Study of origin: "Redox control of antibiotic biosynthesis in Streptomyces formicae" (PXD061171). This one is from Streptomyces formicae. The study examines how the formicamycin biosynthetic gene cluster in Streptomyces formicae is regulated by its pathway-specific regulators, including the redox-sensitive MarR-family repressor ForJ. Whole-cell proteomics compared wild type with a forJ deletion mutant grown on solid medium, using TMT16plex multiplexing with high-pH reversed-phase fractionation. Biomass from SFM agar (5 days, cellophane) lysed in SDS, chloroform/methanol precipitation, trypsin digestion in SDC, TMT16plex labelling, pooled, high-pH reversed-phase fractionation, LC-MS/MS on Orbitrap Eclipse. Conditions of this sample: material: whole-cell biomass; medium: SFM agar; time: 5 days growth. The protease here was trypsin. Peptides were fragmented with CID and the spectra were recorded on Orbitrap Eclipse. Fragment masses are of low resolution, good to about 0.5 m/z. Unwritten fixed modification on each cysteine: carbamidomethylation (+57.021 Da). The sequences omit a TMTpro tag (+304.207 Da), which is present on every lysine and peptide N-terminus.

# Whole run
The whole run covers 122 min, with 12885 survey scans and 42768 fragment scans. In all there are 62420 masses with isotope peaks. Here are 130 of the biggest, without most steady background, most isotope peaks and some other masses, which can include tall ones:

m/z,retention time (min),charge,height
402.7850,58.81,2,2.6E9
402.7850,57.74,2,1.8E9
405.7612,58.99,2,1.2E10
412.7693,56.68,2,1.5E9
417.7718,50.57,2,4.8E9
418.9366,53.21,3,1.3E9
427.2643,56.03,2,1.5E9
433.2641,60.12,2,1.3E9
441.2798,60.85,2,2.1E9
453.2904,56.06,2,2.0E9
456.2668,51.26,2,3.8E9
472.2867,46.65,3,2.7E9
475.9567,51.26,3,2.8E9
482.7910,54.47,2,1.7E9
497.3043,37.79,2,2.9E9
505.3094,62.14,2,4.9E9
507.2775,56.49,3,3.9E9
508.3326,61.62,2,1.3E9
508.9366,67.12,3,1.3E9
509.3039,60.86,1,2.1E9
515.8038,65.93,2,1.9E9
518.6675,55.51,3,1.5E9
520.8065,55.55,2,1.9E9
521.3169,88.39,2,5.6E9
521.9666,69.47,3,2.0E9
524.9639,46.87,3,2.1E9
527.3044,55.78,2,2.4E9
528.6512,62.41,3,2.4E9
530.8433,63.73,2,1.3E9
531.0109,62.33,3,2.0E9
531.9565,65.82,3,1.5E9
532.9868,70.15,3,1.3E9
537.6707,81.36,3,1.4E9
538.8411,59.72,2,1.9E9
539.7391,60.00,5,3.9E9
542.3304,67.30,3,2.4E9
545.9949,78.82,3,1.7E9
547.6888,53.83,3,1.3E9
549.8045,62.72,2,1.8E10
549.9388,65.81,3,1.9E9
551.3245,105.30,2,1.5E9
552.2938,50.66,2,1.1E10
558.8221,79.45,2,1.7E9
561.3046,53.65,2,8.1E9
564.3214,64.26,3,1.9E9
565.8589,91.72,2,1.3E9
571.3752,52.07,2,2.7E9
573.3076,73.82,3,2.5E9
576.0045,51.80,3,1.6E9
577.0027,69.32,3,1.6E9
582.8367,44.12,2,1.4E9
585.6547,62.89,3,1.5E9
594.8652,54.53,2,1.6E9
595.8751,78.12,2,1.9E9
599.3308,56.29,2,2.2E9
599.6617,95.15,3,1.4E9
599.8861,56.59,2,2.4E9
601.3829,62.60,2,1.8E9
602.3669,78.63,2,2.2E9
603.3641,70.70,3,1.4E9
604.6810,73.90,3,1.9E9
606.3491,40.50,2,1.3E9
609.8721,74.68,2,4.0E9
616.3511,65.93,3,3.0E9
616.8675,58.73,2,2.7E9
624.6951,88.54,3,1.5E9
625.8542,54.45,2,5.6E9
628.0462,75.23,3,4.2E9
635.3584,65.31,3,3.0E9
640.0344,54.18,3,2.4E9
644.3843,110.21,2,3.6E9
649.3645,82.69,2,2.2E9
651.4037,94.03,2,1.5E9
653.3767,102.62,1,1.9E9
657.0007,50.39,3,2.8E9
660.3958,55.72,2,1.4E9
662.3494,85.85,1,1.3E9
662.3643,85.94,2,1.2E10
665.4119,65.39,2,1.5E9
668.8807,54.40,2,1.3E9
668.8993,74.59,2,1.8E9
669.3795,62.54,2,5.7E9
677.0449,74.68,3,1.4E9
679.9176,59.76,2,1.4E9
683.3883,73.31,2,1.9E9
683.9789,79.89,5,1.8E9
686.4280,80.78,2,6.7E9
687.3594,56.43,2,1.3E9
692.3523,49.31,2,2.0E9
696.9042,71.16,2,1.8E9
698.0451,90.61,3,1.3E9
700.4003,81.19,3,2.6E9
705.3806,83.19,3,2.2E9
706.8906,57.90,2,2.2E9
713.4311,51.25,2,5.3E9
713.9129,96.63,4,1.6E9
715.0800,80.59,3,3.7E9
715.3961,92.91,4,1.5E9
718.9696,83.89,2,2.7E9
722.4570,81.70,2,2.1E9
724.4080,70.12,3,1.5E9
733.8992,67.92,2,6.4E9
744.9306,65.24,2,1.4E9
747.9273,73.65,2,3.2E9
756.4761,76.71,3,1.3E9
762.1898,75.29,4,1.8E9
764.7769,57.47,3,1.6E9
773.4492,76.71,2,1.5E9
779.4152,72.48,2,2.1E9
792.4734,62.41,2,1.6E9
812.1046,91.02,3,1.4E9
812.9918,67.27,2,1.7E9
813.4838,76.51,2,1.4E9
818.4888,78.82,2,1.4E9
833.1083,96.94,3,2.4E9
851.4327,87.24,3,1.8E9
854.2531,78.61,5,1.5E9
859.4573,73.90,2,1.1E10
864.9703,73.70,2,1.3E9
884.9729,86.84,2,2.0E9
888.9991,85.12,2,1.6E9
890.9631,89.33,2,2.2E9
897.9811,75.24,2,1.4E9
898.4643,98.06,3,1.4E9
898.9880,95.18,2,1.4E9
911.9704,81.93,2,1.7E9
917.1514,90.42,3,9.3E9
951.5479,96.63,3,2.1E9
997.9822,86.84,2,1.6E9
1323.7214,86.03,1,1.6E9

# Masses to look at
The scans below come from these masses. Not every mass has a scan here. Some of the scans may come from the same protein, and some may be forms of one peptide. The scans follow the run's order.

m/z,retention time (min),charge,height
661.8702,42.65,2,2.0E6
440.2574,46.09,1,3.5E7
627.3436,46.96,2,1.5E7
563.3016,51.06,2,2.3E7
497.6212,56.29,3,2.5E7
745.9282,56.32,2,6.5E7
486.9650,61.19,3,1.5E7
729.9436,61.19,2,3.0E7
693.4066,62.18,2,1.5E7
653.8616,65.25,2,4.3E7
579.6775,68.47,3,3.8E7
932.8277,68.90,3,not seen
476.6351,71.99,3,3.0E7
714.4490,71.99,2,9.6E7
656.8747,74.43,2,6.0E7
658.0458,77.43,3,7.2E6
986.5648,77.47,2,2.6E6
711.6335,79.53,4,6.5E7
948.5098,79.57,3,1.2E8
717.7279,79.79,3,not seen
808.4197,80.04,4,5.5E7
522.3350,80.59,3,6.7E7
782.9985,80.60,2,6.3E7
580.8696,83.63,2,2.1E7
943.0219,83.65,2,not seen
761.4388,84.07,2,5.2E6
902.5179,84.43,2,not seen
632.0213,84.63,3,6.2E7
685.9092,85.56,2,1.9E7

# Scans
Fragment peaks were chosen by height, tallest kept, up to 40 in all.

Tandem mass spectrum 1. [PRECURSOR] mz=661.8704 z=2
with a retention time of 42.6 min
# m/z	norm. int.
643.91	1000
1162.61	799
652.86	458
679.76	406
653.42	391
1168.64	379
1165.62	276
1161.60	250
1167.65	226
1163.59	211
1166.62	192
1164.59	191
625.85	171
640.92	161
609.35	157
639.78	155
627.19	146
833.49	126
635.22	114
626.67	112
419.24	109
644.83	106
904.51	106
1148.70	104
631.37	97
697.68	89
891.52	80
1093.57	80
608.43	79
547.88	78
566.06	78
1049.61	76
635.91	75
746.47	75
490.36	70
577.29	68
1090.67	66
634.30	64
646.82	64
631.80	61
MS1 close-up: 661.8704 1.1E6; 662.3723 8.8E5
Shortlist:
* NASGGSLGTVR [95%]
From: Serine protease (KY5_7358c, A0A291QLI5)
Annotation: 652.86 p-18^2, 833.49 y9, 419.24 b1, 904.51 y10, 1148.70 b10, 891.52 b7, 1049.61 b9, 746.47 y8, 490.36 b2, 577.29 b3, 634.30 b4

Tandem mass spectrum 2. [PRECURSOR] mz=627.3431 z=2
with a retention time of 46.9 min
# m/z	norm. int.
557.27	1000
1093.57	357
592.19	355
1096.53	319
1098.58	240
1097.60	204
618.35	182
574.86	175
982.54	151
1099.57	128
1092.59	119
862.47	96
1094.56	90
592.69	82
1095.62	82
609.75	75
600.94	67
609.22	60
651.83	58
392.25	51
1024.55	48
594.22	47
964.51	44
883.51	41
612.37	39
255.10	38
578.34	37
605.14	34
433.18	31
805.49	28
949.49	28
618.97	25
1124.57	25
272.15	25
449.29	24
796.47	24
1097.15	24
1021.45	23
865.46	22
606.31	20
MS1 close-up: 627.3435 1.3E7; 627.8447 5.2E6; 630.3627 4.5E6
Shortlist:
* SGPSYSVPR [90%]
From: Membrane protein (KY5_1898c, A0A291Q5Y3)
Annotation: 618.35 p-18^2, 982.54 b7, 862.47 y8, 392.25 b1, 964.51 b7-18, 883.51 b6, 255.10 y2-17, 805.49 y7, 272.15 y2, 449.29 b2, 796.47 b5, 865.46 b6-18

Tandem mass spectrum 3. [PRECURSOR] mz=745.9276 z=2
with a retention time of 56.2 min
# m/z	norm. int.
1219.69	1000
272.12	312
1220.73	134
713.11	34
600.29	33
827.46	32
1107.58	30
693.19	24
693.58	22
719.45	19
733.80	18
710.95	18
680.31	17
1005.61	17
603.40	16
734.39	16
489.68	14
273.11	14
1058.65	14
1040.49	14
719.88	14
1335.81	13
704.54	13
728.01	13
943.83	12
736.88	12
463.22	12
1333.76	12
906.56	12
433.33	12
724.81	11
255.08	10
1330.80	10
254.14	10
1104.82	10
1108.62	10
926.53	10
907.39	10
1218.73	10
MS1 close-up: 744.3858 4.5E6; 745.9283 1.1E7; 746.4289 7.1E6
Shortlist:
* QGITTTVVDPR [99%]
From: 1-deoxy-D-xylulose-5-phosphate synthase (dxs, A0A291QIA1)
Annotation: 1219.69 b9, 272.12 y2, 1220.73 b9 isotope, 1005.61 b7, 906.56 b6

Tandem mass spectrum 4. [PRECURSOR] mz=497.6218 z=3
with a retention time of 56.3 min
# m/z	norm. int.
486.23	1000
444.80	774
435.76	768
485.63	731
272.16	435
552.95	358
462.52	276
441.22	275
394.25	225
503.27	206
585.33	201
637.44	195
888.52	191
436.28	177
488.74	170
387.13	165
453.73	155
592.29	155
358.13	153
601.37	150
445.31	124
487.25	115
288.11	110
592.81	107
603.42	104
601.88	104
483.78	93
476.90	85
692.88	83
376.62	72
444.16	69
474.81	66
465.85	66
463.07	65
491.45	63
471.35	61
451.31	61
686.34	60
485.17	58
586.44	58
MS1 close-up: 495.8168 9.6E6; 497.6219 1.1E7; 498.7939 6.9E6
Shortlist:
* QGITTTVVDPR [99%]
From: 1-deoxy-D-xylulose-5-phosphate synthase (dxs, A0A291QIA1)
Annotation: 486.23 y4, 444.80 y8^2, 435.76 y8-18^2, 272.16 y2, 552.95 b8^2, 394.25 y7^2 or b5-18^2, 503.27 b7^2, 585.33 y5, 888.52 y8, 387.13 y3, 453.73 b6^2, 601.37 b9-18^2, 487.25 y4 isotope, 603.42 b3, 686.34 y6

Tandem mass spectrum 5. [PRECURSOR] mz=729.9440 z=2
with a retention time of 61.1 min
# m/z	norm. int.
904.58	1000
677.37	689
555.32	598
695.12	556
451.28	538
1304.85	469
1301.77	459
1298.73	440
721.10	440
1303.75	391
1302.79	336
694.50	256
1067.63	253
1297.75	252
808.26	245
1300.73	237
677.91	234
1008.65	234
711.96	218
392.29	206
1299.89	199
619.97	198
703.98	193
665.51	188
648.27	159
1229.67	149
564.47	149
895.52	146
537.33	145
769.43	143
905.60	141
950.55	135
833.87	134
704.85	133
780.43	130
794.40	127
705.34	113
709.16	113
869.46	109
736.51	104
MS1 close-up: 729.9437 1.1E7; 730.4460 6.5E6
Shortlist:
* SYPAATLK [99%]
From: Molybdenum ABC transporter, periplasmic molybdenum-binding protein ModA (KY5_2512c, A0A291Q6W7)
Annotation: 904.58 y6, 555.32 b2, 451.28 y1, 721.10 p-18^2, 1067.63 y7, 1008.65 b7, 392.29 b1, 665.51 y3, 564.47 y2, 895.52 b6, 537.33 b2-18, 905.60 y6 isotope, 794.40 b5, 705.34 b4-18, 736.51 y4

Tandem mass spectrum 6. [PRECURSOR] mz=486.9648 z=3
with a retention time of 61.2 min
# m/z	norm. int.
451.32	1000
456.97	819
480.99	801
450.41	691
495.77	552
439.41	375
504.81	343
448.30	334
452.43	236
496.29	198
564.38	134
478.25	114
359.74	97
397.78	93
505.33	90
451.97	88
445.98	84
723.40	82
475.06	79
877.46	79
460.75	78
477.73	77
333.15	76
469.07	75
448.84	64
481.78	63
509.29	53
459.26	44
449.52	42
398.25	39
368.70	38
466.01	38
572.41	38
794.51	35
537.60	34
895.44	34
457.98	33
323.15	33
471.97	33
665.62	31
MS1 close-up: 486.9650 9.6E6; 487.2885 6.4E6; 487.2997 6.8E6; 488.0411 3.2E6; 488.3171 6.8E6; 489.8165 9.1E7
Same neutral mass as scan 5, in a different charge state and at about the same time. Shared peaks include that scan's b5, b6, y1, y2 and y3.
Shortlist:
* SYPAATLK [99%]
From: Molybdenum ABC transporter, periplasmic molybdenum-binding protein ModA (KY5_2512c, A0A291Q6W7)
Annotation: 451.32 y1, 480.99 p-18^3, 495.77 b7-18^2, 439.41 b6-18^2, 504.81 b7^2, 448.30 b6^2, 564.38 y2, 359.74 y4-18^2, 397.78 b5^2, 723.40 b4, 877.46 b6-18, 368.70 y4^2, 794.51 b5, 895.44 b6, 665.62 y3

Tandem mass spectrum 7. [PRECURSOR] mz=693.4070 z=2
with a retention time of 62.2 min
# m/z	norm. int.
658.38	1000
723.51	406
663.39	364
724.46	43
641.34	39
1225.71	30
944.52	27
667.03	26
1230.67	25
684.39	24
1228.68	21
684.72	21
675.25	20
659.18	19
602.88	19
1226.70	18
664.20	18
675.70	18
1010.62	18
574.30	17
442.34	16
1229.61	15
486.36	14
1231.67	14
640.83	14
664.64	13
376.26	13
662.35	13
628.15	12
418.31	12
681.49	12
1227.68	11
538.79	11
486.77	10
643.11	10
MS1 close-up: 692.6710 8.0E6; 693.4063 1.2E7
Shortlist:
* ATADPALPIGR [90%]
From: Siderophore biosynthesis non-ribosomal peptide synthetase modules, Bacillibactin synthetase component F (KY5_0911, A0A291Q2I1)
Annotation: 723.51 y7, 663.39 b4, 724.46 y7 isotope, 944.52 b7, 684.39 p-18^2, 664.20 b4 isotope, 442.34 y4

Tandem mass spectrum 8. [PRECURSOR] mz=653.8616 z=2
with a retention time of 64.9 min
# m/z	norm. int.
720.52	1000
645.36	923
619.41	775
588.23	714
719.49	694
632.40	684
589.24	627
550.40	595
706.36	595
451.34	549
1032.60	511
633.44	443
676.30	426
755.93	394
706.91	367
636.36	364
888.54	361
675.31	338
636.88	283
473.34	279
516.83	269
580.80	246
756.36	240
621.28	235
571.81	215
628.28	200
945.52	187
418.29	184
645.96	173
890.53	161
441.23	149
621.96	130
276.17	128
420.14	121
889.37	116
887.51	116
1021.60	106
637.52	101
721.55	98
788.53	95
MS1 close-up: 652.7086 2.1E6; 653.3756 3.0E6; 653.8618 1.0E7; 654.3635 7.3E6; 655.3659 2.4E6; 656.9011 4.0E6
Shortlist:
* LTISPAGSQE [99%]
From: Molybdenum ABC transporter, periplasmic molybdenum-binding protein ModA (KY5_2512c, A0A291Q6W7)
Annotation: 588.23 y6, 719.49 b4, 632.40 b3, 675.31 y7, 418.29 b1, 276.17 y2, 420.14 y4, 887.51 b6, 788.53 y8 or a5

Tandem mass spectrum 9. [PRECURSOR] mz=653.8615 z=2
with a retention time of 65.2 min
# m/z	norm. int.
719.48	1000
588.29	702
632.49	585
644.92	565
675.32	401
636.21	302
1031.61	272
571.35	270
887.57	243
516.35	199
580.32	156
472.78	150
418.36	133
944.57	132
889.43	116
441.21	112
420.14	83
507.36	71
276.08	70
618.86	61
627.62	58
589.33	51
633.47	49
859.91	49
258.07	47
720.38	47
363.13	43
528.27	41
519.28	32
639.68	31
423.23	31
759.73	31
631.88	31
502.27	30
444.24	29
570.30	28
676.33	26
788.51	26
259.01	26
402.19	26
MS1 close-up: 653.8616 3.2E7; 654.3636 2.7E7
Same precursor as scan 8 and at about the same time. The peaks in common include that scan's b1, b3, b4, b6, y2, y4, y6 and y7.
Shortlist:
* LTISPAGSQE [99%]
From: Molybdenum ABC transporter, periplasmic molybdenum-binding protein ModA (KY5_2512c, A0A291Q6W7)
Annotation: 719.48 b4, 588.29 y6, 632.49 b3, 644.92 p-18^2, 675.32 y7, 1031.61 b8, 571.35 y6-17, 887.57 b6, 418.36 b1, 944.57 b7, 889.43 y9, 420.14 y4, 276.08 y2, 589.33 y6 isotope, 633.47 b3 isotope, 258.07 y2-18, 720.38 b4 isotope, 363.13 y3, 519.28 b2, 570.30 y6-18, 676.33 y7 isotope, 402.19 y4-18

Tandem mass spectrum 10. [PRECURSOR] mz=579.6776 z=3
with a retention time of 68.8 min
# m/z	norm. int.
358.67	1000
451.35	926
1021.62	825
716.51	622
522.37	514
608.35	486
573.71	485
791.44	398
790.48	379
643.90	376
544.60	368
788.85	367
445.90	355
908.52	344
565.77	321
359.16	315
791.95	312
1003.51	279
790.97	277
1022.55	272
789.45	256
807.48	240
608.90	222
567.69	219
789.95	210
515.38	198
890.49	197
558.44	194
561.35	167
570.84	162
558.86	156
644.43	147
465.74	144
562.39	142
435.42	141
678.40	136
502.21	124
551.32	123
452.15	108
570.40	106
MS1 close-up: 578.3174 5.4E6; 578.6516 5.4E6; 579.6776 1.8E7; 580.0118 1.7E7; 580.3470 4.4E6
Shortlist:
* PLYETLHGAK [99%]
From: 1-deoxy-D-xylulose-5-phosphate synthase (dxs, A0A291QIA1)
Annotation: 451.35 y1, 1021.62 b6, 716.51 y4, 522.37 y2, 608.35 b8^2, 573.71 p-18^3, 643.90 b9^2, 445.90 b5-18^2 or y9^3, 908.52 b5, 1022.55 b6 isotope, 789.45 b4-18, 807.48 b4, 515.38 b2, 890.49 b5-18, 561.35 y3-18, 570.84 b7-18^2, 465.74 y6^2, 678.40 b3

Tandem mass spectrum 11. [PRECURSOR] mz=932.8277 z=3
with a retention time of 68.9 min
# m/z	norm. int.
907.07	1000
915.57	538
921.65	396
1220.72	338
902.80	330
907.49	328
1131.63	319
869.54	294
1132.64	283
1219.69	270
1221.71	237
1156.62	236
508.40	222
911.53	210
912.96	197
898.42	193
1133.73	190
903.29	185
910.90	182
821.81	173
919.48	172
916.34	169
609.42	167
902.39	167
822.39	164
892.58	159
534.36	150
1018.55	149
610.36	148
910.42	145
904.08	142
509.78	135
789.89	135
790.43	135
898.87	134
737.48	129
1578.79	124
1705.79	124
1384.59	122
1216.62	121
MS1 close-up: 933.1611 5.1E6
Shortlist:
* TQPCQVIGGTSGSPVIDDATGK [90%]
From: Serine protease (KY5_7358c, A0A291QLI5)
Annotation: 1131.63 b7, 1132.64 b7 isotope, 1219.69 y9, 508.40 y2, 919.48 b5, 609.42 y3, 902.39 b5-17, 892.58 y6-18, 534.36 b2, 1018.55 b6, 910.42 y6, 509.78 b6^2, 789.89 b13^2

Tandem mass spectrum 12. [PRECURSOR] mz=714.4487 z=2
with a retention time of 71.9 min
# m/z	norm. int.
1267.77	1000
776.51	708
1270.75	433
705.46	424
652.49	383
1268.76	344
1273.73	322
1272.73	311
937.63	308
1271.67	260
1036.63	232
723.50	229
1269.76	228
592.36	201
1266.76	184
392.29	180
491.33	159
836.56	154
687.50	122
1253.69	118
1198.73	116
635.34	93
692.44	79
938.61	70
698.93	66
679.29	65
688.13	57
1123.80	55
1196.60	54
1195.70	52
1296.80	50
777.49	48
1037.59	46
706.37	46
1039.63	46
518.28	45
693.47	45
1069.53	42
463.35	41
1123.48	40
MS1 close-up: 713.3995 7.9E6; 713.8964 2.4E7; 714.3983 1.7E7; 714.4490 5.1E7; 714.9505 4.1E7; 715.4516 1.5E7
Shortlist:
* SVTIAPPVIAR [99%]
From: Mannosylglycerate hydrolase MGH1-like glycoside hydrolase domain-containing protein (KY5_0712, A0A291Q1W1)
Annotation: 776.51 b5, 652.49 y6, 937.63 y9, 1036.63 y10, 723.50 y7, 592.36 b3, 392.29 b1, 491.33 b2, 836.56 y8, 687.50 b4-18, 1253.69 b10, 635.34 y6-17, 938.61 y9 isotope, 777.49 b5 isotope, 1037.59 y10 isotope, 1069.53 b8, 463.35 a2

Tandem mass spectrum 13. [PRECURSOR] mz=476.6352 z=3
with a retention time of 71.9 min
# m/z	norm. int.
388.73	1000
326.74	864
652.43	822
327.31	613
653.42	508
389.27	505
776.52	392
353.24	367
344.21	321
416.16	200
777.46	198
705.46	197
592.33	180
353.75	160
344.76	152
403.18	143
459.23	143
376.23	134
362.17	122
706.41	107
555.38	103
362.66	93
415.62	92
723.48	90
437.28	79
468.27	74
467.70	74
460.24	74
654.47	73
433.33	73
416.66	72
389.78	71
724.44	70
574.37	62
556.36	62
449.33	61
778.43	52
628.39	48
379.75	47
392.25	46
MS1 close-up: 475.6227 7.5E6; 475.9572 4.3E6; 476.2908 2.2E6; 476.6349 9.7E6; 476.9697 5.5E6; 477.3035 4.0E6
The same neutral mass as scan 12, in a different charge state and at about the same time. The peaks in common include scan 12's b1, b3, b5, y6 and y7.
Shortlist:
* SVTIAPPVIAR [99%]
From: Mannosylglycerate hydrolase MGH1-like glycoside hydrolase domain-containing protein (KY5_0712, A0A291Q1W1)
Annotation: 388.73 b5^2, 326.74 y6^2, 652.43 y6, 776.52 b5, 777.46 b5 isotope, 705.46 b4, 592.33 b3, 362.17 y7^2, 706.41 b4 isotope, 555.38 y5, 723.48 y7, 437.28 b6^2, 574.37 b3-18, 379.75 b5-18^2, 392.25 b1

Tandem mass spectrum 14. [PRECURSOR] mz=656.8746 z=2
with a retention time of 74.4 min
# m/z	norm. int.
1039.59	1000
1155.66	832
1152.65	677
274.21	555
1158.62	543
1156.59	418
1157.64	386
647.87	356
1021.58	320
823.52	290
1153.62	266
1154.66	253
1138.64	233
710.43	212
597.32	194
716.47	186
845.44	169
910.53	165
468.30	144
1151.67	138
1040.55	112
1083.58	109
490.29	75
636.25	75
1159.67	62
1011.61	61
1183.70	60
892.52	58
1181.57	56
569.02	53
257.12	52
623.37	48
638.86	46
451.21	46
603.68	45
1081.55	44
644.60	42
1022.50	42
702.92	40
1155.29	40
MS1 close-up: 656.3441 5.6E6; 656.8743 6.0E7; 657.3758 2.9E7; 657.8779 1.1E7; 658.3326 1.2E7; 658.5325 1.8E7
Shortlist:
* YELLSEVR [99%]
From: Aminotransferase HpnO, required for aminobacteriohopanetriol (KY5_7142, A0A291QK13)
Annotation: 1039.59 b6, 274.21 y2, 647.87 p-18^2, 1021.58 b6-18, 823.52 b4, 1138.64 b7, 710.43 b3, 597.32 b2, 716.47 y6, 845.44 y7, 910.53 b5, 468.30 b1, 1040.55 b6 isotope, 490.29 y4, 1011.61 a6, 892.52 b5-18, 257.12 y2-17, 1022.50 b6-18 isotope

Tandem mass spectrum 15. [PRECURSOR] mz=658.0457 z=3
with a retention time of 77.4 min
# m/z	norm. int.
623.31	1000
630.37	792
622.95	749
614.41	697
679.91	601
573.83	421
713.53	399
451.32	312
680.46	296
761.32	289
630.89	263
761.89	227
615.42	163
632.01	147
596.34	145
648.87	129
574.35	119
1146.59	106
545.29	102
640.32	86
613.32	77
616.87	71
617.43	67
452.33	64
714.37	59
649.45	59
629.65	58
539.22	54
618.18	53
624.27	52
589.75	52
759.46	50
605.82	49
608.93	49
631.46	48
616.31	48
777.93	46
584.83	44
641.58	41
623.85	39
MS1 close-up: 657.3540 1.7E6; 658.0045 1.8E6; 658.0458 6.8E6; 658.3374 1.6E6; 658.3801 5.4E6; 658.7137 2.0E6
Shortlist:
* VELGEADAGIVYK [90%]
From: Molybdenum ABC transporter, periplasmic molybdenum-binding protein ModA (KY5_2512c, A0A291Q6W7)
Annotation: 630.37 b10^2, 614.41 y2, 679.91 b11^2, 573.83 b9^2, 713.53 y3, 451.32 y1, 761.32 b12^2, 615.42 y2 isotope, 596.34 y2-18, 1146.59 b9, 545.29 b8^2, 714.37 y3 isotope

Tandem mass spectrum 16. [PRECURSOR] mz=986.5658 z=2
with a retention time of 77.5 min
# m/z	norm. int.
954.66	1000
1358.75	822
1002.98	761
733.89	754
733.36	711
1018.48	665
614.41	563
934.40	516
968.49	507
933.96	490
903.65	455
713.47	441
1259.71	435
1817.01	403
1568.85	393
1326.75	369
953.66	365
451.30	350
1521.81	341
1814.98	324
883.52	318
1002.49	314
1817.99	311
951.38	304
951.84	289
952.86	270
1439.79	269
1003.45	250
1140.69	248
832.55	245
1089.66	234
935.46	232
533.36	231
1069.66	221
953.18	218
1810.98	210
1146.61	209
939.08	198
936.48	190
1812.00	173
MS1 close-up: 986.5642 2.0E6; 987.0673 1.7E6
Same neutral mass as scan 15, in a different charge state and at about the same time. The peaks in common include that scan's b9, y1, y2 and y3.
Shortlist:
* VELGEADAGIVYK [99%]
From: Molybdenum ABC transporter, periplasmic molybdenum-binding protein ModA (KY5_2512c, A0A291Q6W7)
Annotation: 954.66 y6, 1358.75 b11, 1018.48 b7, 614.41 y2, 903.65 b6, 713.47 y3, 1259.71 b10, 1568.85 y12, 1326.75 y10, 451.30 y1, 1521.81 b12, 883.52 y5, 1439.79 y11, 1140.69 y8, 832.55 b5, 1089.66 b8, 533.36 b2, 1069.66 y7, 1146.61 b9

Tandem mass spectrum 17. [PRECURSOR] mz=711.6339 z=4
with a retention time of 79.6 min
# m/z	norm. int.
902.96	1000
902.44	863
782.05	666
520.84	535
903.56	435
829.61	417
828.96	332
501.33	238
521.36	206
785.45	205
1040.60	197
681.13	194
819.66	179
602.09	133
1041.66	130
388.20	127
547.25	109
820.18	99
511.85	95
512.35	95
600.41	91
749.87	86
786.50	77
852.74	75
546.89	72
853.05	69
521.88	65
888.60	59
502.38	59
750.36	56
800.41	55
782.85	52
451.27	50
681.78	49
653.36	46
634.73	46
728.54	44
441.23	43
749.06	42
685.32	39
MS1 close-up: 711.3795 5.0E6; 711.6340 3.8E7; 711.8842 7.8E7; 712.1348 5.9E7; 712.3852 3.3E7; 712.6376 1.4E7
Shortlist:
* ALVLSNGHCLETGFPSAGQVIVNR [90%]
From: Serine protease (KY5_7358c, A0A291QLI5)
Annotation: 902.96 b14^2, 520.84 y10^2, 828.96 b13^2, 501.33 y4, 785.45 y7, 1040.60 y10, 1041.66 y10 isotope, 388.20 y3, 820.18 b13-18^2, 600.41 y5, 749.87 b11^2, 786.50 y7 isotope, 502.38 y4 isotope, 800.41 b12^2, 728.54 y6

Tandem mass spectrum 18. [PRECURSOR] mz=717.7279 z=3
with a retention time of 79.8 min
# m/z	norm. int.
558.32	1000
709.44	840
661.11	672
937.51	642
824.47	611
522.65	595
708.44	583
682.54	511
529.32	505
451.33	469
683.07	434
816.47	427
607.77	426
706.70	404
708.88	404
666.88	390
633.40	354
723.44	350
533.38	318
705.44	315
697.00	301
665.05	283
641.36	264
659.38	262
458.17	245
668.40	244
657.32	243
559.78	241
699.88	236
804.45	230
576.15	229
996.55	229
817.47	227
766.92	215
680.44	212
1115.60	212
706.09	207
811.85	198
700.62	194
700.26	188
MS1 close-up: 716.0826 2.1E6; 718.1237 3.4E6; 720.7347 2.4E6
Shortlist:
* VEPGEVEAVLTGHPAVSR [90%]
From: Siderophore biosynthesis non-ribosomal peptide synthetase modules, Bacillibactin synthetase component F (KY5_0911, A0A291Q2I1)
Annotation: 937.51 y9, 824.47 y8, 529.32 y5, 816.47 b5, 607.77 b9^2, 723.44 y7, 533.38 b2, 659.38 y13-18^2 or a4, 668.40 y13^2, 817.47 b5 isotope, 1115.60 b8, 706.09 b11-18^2, 811.85 b13^2

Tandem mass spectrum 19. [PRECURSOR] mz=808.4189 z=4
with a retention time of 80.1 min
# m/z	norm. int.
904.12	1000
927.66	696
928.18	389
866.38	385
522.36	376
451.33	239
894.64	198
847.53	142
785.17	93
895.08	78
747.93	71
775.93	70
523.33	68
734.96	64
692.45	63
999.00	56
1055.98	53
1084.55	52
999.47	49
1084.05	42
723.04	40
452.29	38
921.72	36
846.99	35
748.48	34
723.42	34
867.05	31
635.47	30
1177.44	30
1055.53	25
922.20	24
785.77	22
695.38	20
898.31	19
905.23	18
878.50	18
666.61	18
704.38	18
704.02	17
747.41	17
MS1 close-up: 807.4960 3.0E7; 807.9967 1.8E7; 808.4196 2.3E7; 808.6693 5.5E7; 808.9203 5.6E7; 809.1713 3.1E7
Shortlist:
* AESDHDVIENSHASTVLGWADGLAK [90%]
From: 1-deoxy-D-xylulose-5-phosphate synthase (dxs, A0A291QIA1)
Annotation: 904.12 b23^3, 927.66 b24^3, 866.38 b22^3, 522.36 y2, 451.33 y1, 785.17 b19^3, 523.33 y2 isotope, 692.45 y4, 999.00 b16^2, 1084.05 b18^2, 452.29 y1 isotope, 635.47 y3, 1055.53 b17^2, 878.50 y6

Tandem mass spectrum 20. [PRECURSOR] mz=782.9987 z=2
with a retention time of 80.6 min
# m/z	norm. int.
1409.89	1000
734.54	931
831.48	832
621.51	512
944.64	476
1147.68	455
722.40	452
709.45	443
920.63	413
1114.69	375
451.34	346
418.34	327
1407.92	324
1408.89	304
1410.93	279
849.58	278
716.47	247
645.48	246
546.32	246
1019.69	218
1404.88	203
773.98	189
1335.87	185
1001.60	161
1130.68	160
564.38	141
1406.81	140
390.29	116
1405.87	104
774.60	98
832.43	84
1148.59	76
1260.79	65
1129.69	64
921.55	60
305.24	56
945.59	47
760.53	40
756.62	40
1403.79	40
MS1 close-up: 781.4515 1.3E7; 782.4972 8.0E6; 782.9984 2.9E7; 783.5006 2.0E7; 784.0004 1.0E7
Shortlist:
* IQVADIGLK [99%]
From: assimilatory sulfite reductase (ferredoxin) (J4032_10965, A0ABY3WN98)
Annotation: 734.54 y4, 831.48 b5, 621.51 y3, 944.64 b6, 1147.68 y8, 920.63 y6, 1114.69 b8, 451.34 y1, 418.34 b1, 849.58 y5, 716.47 b4, 645.48 b3, 546.32 b2, 1019.69 y7, 773.98 p-18^2, 1001.60 b7, 1130.68 y8-17, 564.38 y2, 390.29 a1, 832.43 b5 isotope, 1148.59 y8 isotope, 1129.69 y8-18, 921.55 y6 isotope, 945.59 b6 isotope

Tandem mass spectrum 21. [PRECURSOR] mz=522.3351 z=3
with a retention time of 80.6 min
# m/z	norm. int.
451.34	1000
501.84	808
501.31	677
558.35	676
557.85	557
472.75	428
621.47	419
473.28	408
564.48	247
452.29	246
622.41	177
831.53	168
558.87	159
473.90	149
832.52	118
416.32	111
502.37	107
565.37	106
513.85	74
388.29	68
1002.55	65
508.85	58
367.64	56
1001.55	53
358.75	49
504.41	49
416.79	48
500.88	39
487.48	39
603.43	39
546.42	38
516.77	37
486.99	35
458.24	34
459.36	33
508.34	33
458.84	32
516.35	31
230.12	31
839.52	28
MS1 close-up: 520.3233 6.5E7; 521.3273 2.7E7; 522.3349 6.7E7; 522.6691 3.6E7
The same neutral mass as scan 20, in a different charge state and at about the same time. The peaks in common include scan 20's b5, b7, y1, y2 and y3.
Shortlist:
* IQVADIGLK [99%]
From: assimilatory sulfite reductase (ferredoxin) (J4032_10965, A0ABY3WN98)
Annotation: 451.34 y1, 501.31 b7^2, 557.85 b8^2, 472.75 b6^2, 621.47 y3, 564.48 y2, 452.29 y1 isotope, 622.41 y3 isotope, 831.53 b5, 416.32 b5^2 or y5-18^2, 565.37 y2 isotope, 367.64 y4^2, 1001.55 b7, 603.43 y3-18

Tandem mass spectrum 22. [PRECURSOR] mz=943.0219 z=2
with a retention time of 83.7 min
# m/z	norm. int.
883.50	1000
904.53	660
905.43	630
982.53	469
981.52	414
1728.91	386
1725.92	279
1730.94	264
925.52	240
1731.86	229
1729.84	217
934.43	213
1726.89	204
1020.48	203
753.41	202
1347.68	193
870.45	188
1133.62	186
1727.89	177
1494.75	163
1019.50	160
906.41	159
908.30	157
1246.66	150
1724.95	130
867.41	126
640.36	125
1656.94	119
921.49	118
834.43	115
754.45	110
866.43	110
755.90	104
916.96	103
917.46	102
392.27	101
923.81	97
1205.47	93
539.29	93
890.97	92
Shortlist:
* SFTLLN(+0.98)ASGGSLGTVR [85%]
From: Serine protease (KY5_7358c, A0A291QLI5)
Annotation: 904.53 y10, 981.52 b6, 753.41 b4, 1019.50 y11, 640.36 b3, 754.45 b4 isotope, 866.43 b5, 392.27 b1, 539.29 b2

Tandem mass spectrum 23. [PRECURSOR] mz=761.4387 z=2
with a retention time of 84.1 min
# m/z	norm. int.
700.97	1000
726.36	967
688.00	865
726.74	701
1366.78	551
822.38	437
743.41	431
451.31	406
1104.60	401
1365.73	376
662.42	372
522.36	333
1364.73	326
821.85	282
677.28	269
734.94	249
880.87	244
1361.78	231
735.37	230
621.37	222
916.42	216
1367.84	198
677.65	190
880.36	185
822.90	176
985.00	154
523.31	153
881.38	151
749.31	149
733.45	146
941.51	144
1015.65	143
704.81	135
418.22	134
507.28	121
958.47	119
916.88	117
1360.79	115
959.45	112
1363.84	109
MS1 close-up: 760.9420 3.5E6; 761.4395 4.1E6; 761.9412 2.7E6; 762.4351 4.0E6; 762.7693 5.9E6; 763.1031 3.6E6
Shortlist:
* LGGALGLEAGFGR [35%]
From: assimilatory sulfite reductase (ferredoxin) (J4032_10965, A0ABY3WN98), if the peptide is right
Annotation: 1104.60 y12, 749.31 y7, 1015.65 b8, 418.22 b1, 507.28 y5

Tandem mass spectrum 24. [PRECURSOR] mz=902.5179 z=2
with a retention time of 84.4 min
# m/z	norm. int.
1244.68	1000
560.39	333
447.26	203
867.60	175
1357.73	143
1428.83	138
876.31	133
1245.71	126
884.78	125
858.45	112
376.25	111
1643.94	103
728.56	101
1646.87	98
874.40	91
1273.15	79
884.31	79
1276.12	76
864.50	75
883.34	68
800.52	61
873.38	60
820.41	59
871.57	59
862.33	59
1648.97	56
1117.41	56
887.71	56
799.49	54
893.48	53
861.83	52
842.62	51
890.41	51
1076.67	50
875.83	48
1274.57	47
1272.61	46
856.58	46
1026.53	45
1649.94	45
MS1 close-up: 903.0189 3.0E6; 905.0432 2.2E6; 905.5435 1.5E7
Shortlist:
* AALPAPDFTAVVTAR [90%]
From: Siderophore biosynthesis non-ribosomal peptide synthetase modules, Bacillibactin synthetase component F (KY5_0911, A0A291Q2I1)
Annotation: 1244.68 y12, 560.39 b3, 447.26 b2, 1357.73 y13, 1428.83 y14, 1245.71 y12 isotope, 376.25 b1, 728.56 b5, 864.50 y8, 893.48 p-18^2, 1076.67 y10

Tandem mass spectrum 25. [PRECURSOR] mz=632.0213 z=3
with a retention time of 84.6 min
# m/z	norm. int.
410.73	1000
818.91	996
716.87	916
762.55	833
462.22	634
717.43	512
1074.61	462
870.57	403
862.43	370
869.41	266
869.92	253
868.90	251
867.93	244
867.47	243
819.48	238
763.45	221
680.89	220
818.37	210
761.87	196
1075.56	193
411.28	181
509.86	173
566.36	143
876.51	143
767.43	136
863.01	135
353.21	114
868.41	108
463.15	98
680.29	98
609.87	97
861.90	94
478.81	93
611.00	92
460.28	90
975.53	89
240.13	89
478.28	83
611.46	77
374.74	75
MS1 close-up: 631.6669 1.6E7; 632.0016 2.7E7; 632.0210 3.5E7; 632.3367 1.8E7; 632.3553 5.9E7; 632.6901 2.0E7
Shortlist:
* RFPDVVISVDTWR [99%]
From: Dihydropteroate synthase (folP, A0ABY3WKW8)
Annotation: 410.73 b4^2, 716.87 b10^2, 462.22 y3, 1074.61 y9, 1075.56 y9 isotope, 509.86 b6^2, 566.36 b7^2, 876.51 y7, 767.43 b11^2, 353.21 b3^2, 463.15 y3 isotope, 609.87 b8^2, 460.28 b5^2, 975.53 y8

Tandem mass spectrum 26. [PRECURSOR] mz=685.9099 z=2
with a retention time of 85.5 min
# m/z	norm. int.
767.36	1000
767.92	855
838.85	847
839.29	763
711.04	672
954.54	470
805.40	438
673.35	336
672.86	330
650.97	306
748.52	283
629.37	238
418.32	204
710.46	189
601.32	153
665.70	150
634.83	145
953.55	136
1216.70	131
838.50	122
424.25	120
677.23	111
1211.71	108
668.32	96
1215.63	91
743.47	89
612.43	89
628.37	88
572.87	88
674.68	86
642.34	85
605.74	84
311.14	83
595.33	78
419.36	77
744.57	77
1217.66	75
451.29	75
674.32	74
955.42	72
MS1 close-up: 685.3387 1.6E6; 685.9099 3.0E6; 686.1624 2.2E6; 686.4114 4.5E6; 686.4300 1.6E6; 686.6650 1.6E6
Shortlist: no reliable match

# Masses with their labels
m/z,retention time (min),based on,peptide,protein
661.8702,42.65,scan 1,NASGGSLGTVR,Serine protease (A0A291QLI5)
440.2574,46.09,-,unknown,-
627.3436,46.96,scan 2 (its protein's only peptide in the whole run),SGPSYSVPR,Membrane protein (A0A291Q5Y3) (rests on one peptide)
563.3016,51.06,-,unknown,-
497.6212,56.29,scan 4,QGITTTVVDPR,dxs
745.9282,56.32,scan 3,QGITTTVVDPR,dxs
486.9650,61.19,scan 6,SYPAATLK,"Molybdenum ABC transporter, periplasmic molybdenum-binding protein ModA (A0A291Q6W7)"
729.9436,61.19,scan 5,SYPAATLK,"Molybdenum ABC transporter, periplasmic molybdenum-binding protein ModA (A0A291Q6W7)"
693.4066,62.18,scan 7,ATADPALPIGR,"Siderophore biosynthesis non-ribosomal peptide synthetase modules, Bacillibactin synthetase component F (A0A291Q2I1)"
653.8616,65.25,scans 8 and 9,LTISPAGSQE,"Molybdenum ABC transporter, periplasmic molybdenum-binding protein ModA (A0A291Q6W7)"
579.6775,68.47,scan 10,PLYETLHGAK,dxs
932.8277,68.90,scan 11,TQPCQVIGGTSGSPVIDDATGK,Serine protease (A0A291QLI5)
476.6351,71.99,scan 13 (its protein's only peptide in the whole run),SVTIAPPVIAR,Mannosylglycerate hydrolase MGH1-like glycoside hydrolase domain-containing protein (A0A291Q1W1) (rests on one peptide)
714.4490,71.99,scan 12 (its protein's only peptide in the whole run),SVTIAPPVIAR,Mannosylglycerate hydrolase MGH1-like glycoside hydrolase domain-containing protein (A0A291Q1W1) (rests on one peptide)
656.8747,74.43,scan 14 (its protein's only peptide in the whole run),YELLSEVR,"Aminotransferase HpnO, required for aminobacteriohopanetriol (A0A291QK13) (rests on one peptide)"
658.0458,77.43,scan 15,VELGEADAGIVYK,"Molybdenum ABC transporter, periplasmic molybdenum-binding protein ModA (A0A291Q6W7)"
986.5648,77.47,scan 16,VELGEADAGIVYK,"Molybdenum ABC transporter, periplasmic molybdenum-binding protein ModA (A0A291Q6W7)"
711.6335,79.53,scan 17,ALVLSNGHCLETGFPSAGQVIVNR,Serine protease (A0A291QLI5)
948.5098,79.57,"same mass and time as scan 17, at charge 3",ALVLSNGHCLETGFPSAGQVIVNR,Serine protease (A0A291QLI5)
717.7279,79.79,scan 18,VEPGEVEAVLTGHPAVSR,"Siderophore biosynthesis non-ribosomal peptide synthetase modules, Bacillibactin synthetase component F (A0A291Q2I1)"
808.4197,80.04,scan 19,AESDHDVIENSHASTVLGWADGLAK,dxs
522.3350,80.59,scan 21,IQVADIGLK,assimilatory sulfite reductase (ferredoxin) (A0ABY3WN98)
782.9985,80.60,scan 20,IQVADIGLK,assimilatory sulfite reductase (ferredoxin) (A0ABY3WN98)
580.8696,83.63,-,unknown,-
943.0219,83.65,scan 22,SFTLLN(+0.98)ASGGSLGTVR,Serine protease (A0A291QLI5)
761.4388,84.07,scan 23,LGGALGLEAGFGR (only a guess),"assimilatory sulfite reductase (ferredoxin) (A0ABY3WN98), if the peptide is right"
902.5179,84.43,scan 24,AALPAPDFTAVVTAR,"Siderophore biosynthesis non-ribosomal peptide synthetase modules, Bacillibactin synthetase component F (A0A291Q2I1)"
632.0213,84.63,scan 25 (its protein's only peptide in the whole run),RFPDVVISVDTWR,folP (rests on one peptide)
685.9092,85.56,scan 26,unknown,-

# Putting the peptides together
- Scans 1, 11, 17 and 22: 4 peptides of Serine protease (KY5_7358c, A0A291QLI5). These scans cover residues 81-104, 109-124 and 208-229 of its 308 residues.
- Scans 3, 4, 10 and 19: 3 peptides of 1-deoxy-D-xylulose-5-phosphate synthase (dxs, A0A291QIA1). These scans cover residues 103-127, 218-227 and 525-535 of its 643 residues.
- Scans 5, 6, 8, 9, 15 and 16: 3 peptides of Molybdenum ABC transporter, periplasmic molybdenum-binding protein ModA (KY5_2512c, A0A291Q6W7). These scans cover residues 76-85, 190-202 and 226-233 of its 265 residues.
- Scans 7, 18 and 24: 3 peptides of Siderophore biosynthesis non-ribosomal peptide synthetase modules, Bacillibactin synthetase component F (KY5_0911, A0A291Q2I1). These scans cover residues 439-449, 1952-1969 and 2037-2051 of its 2612 residues.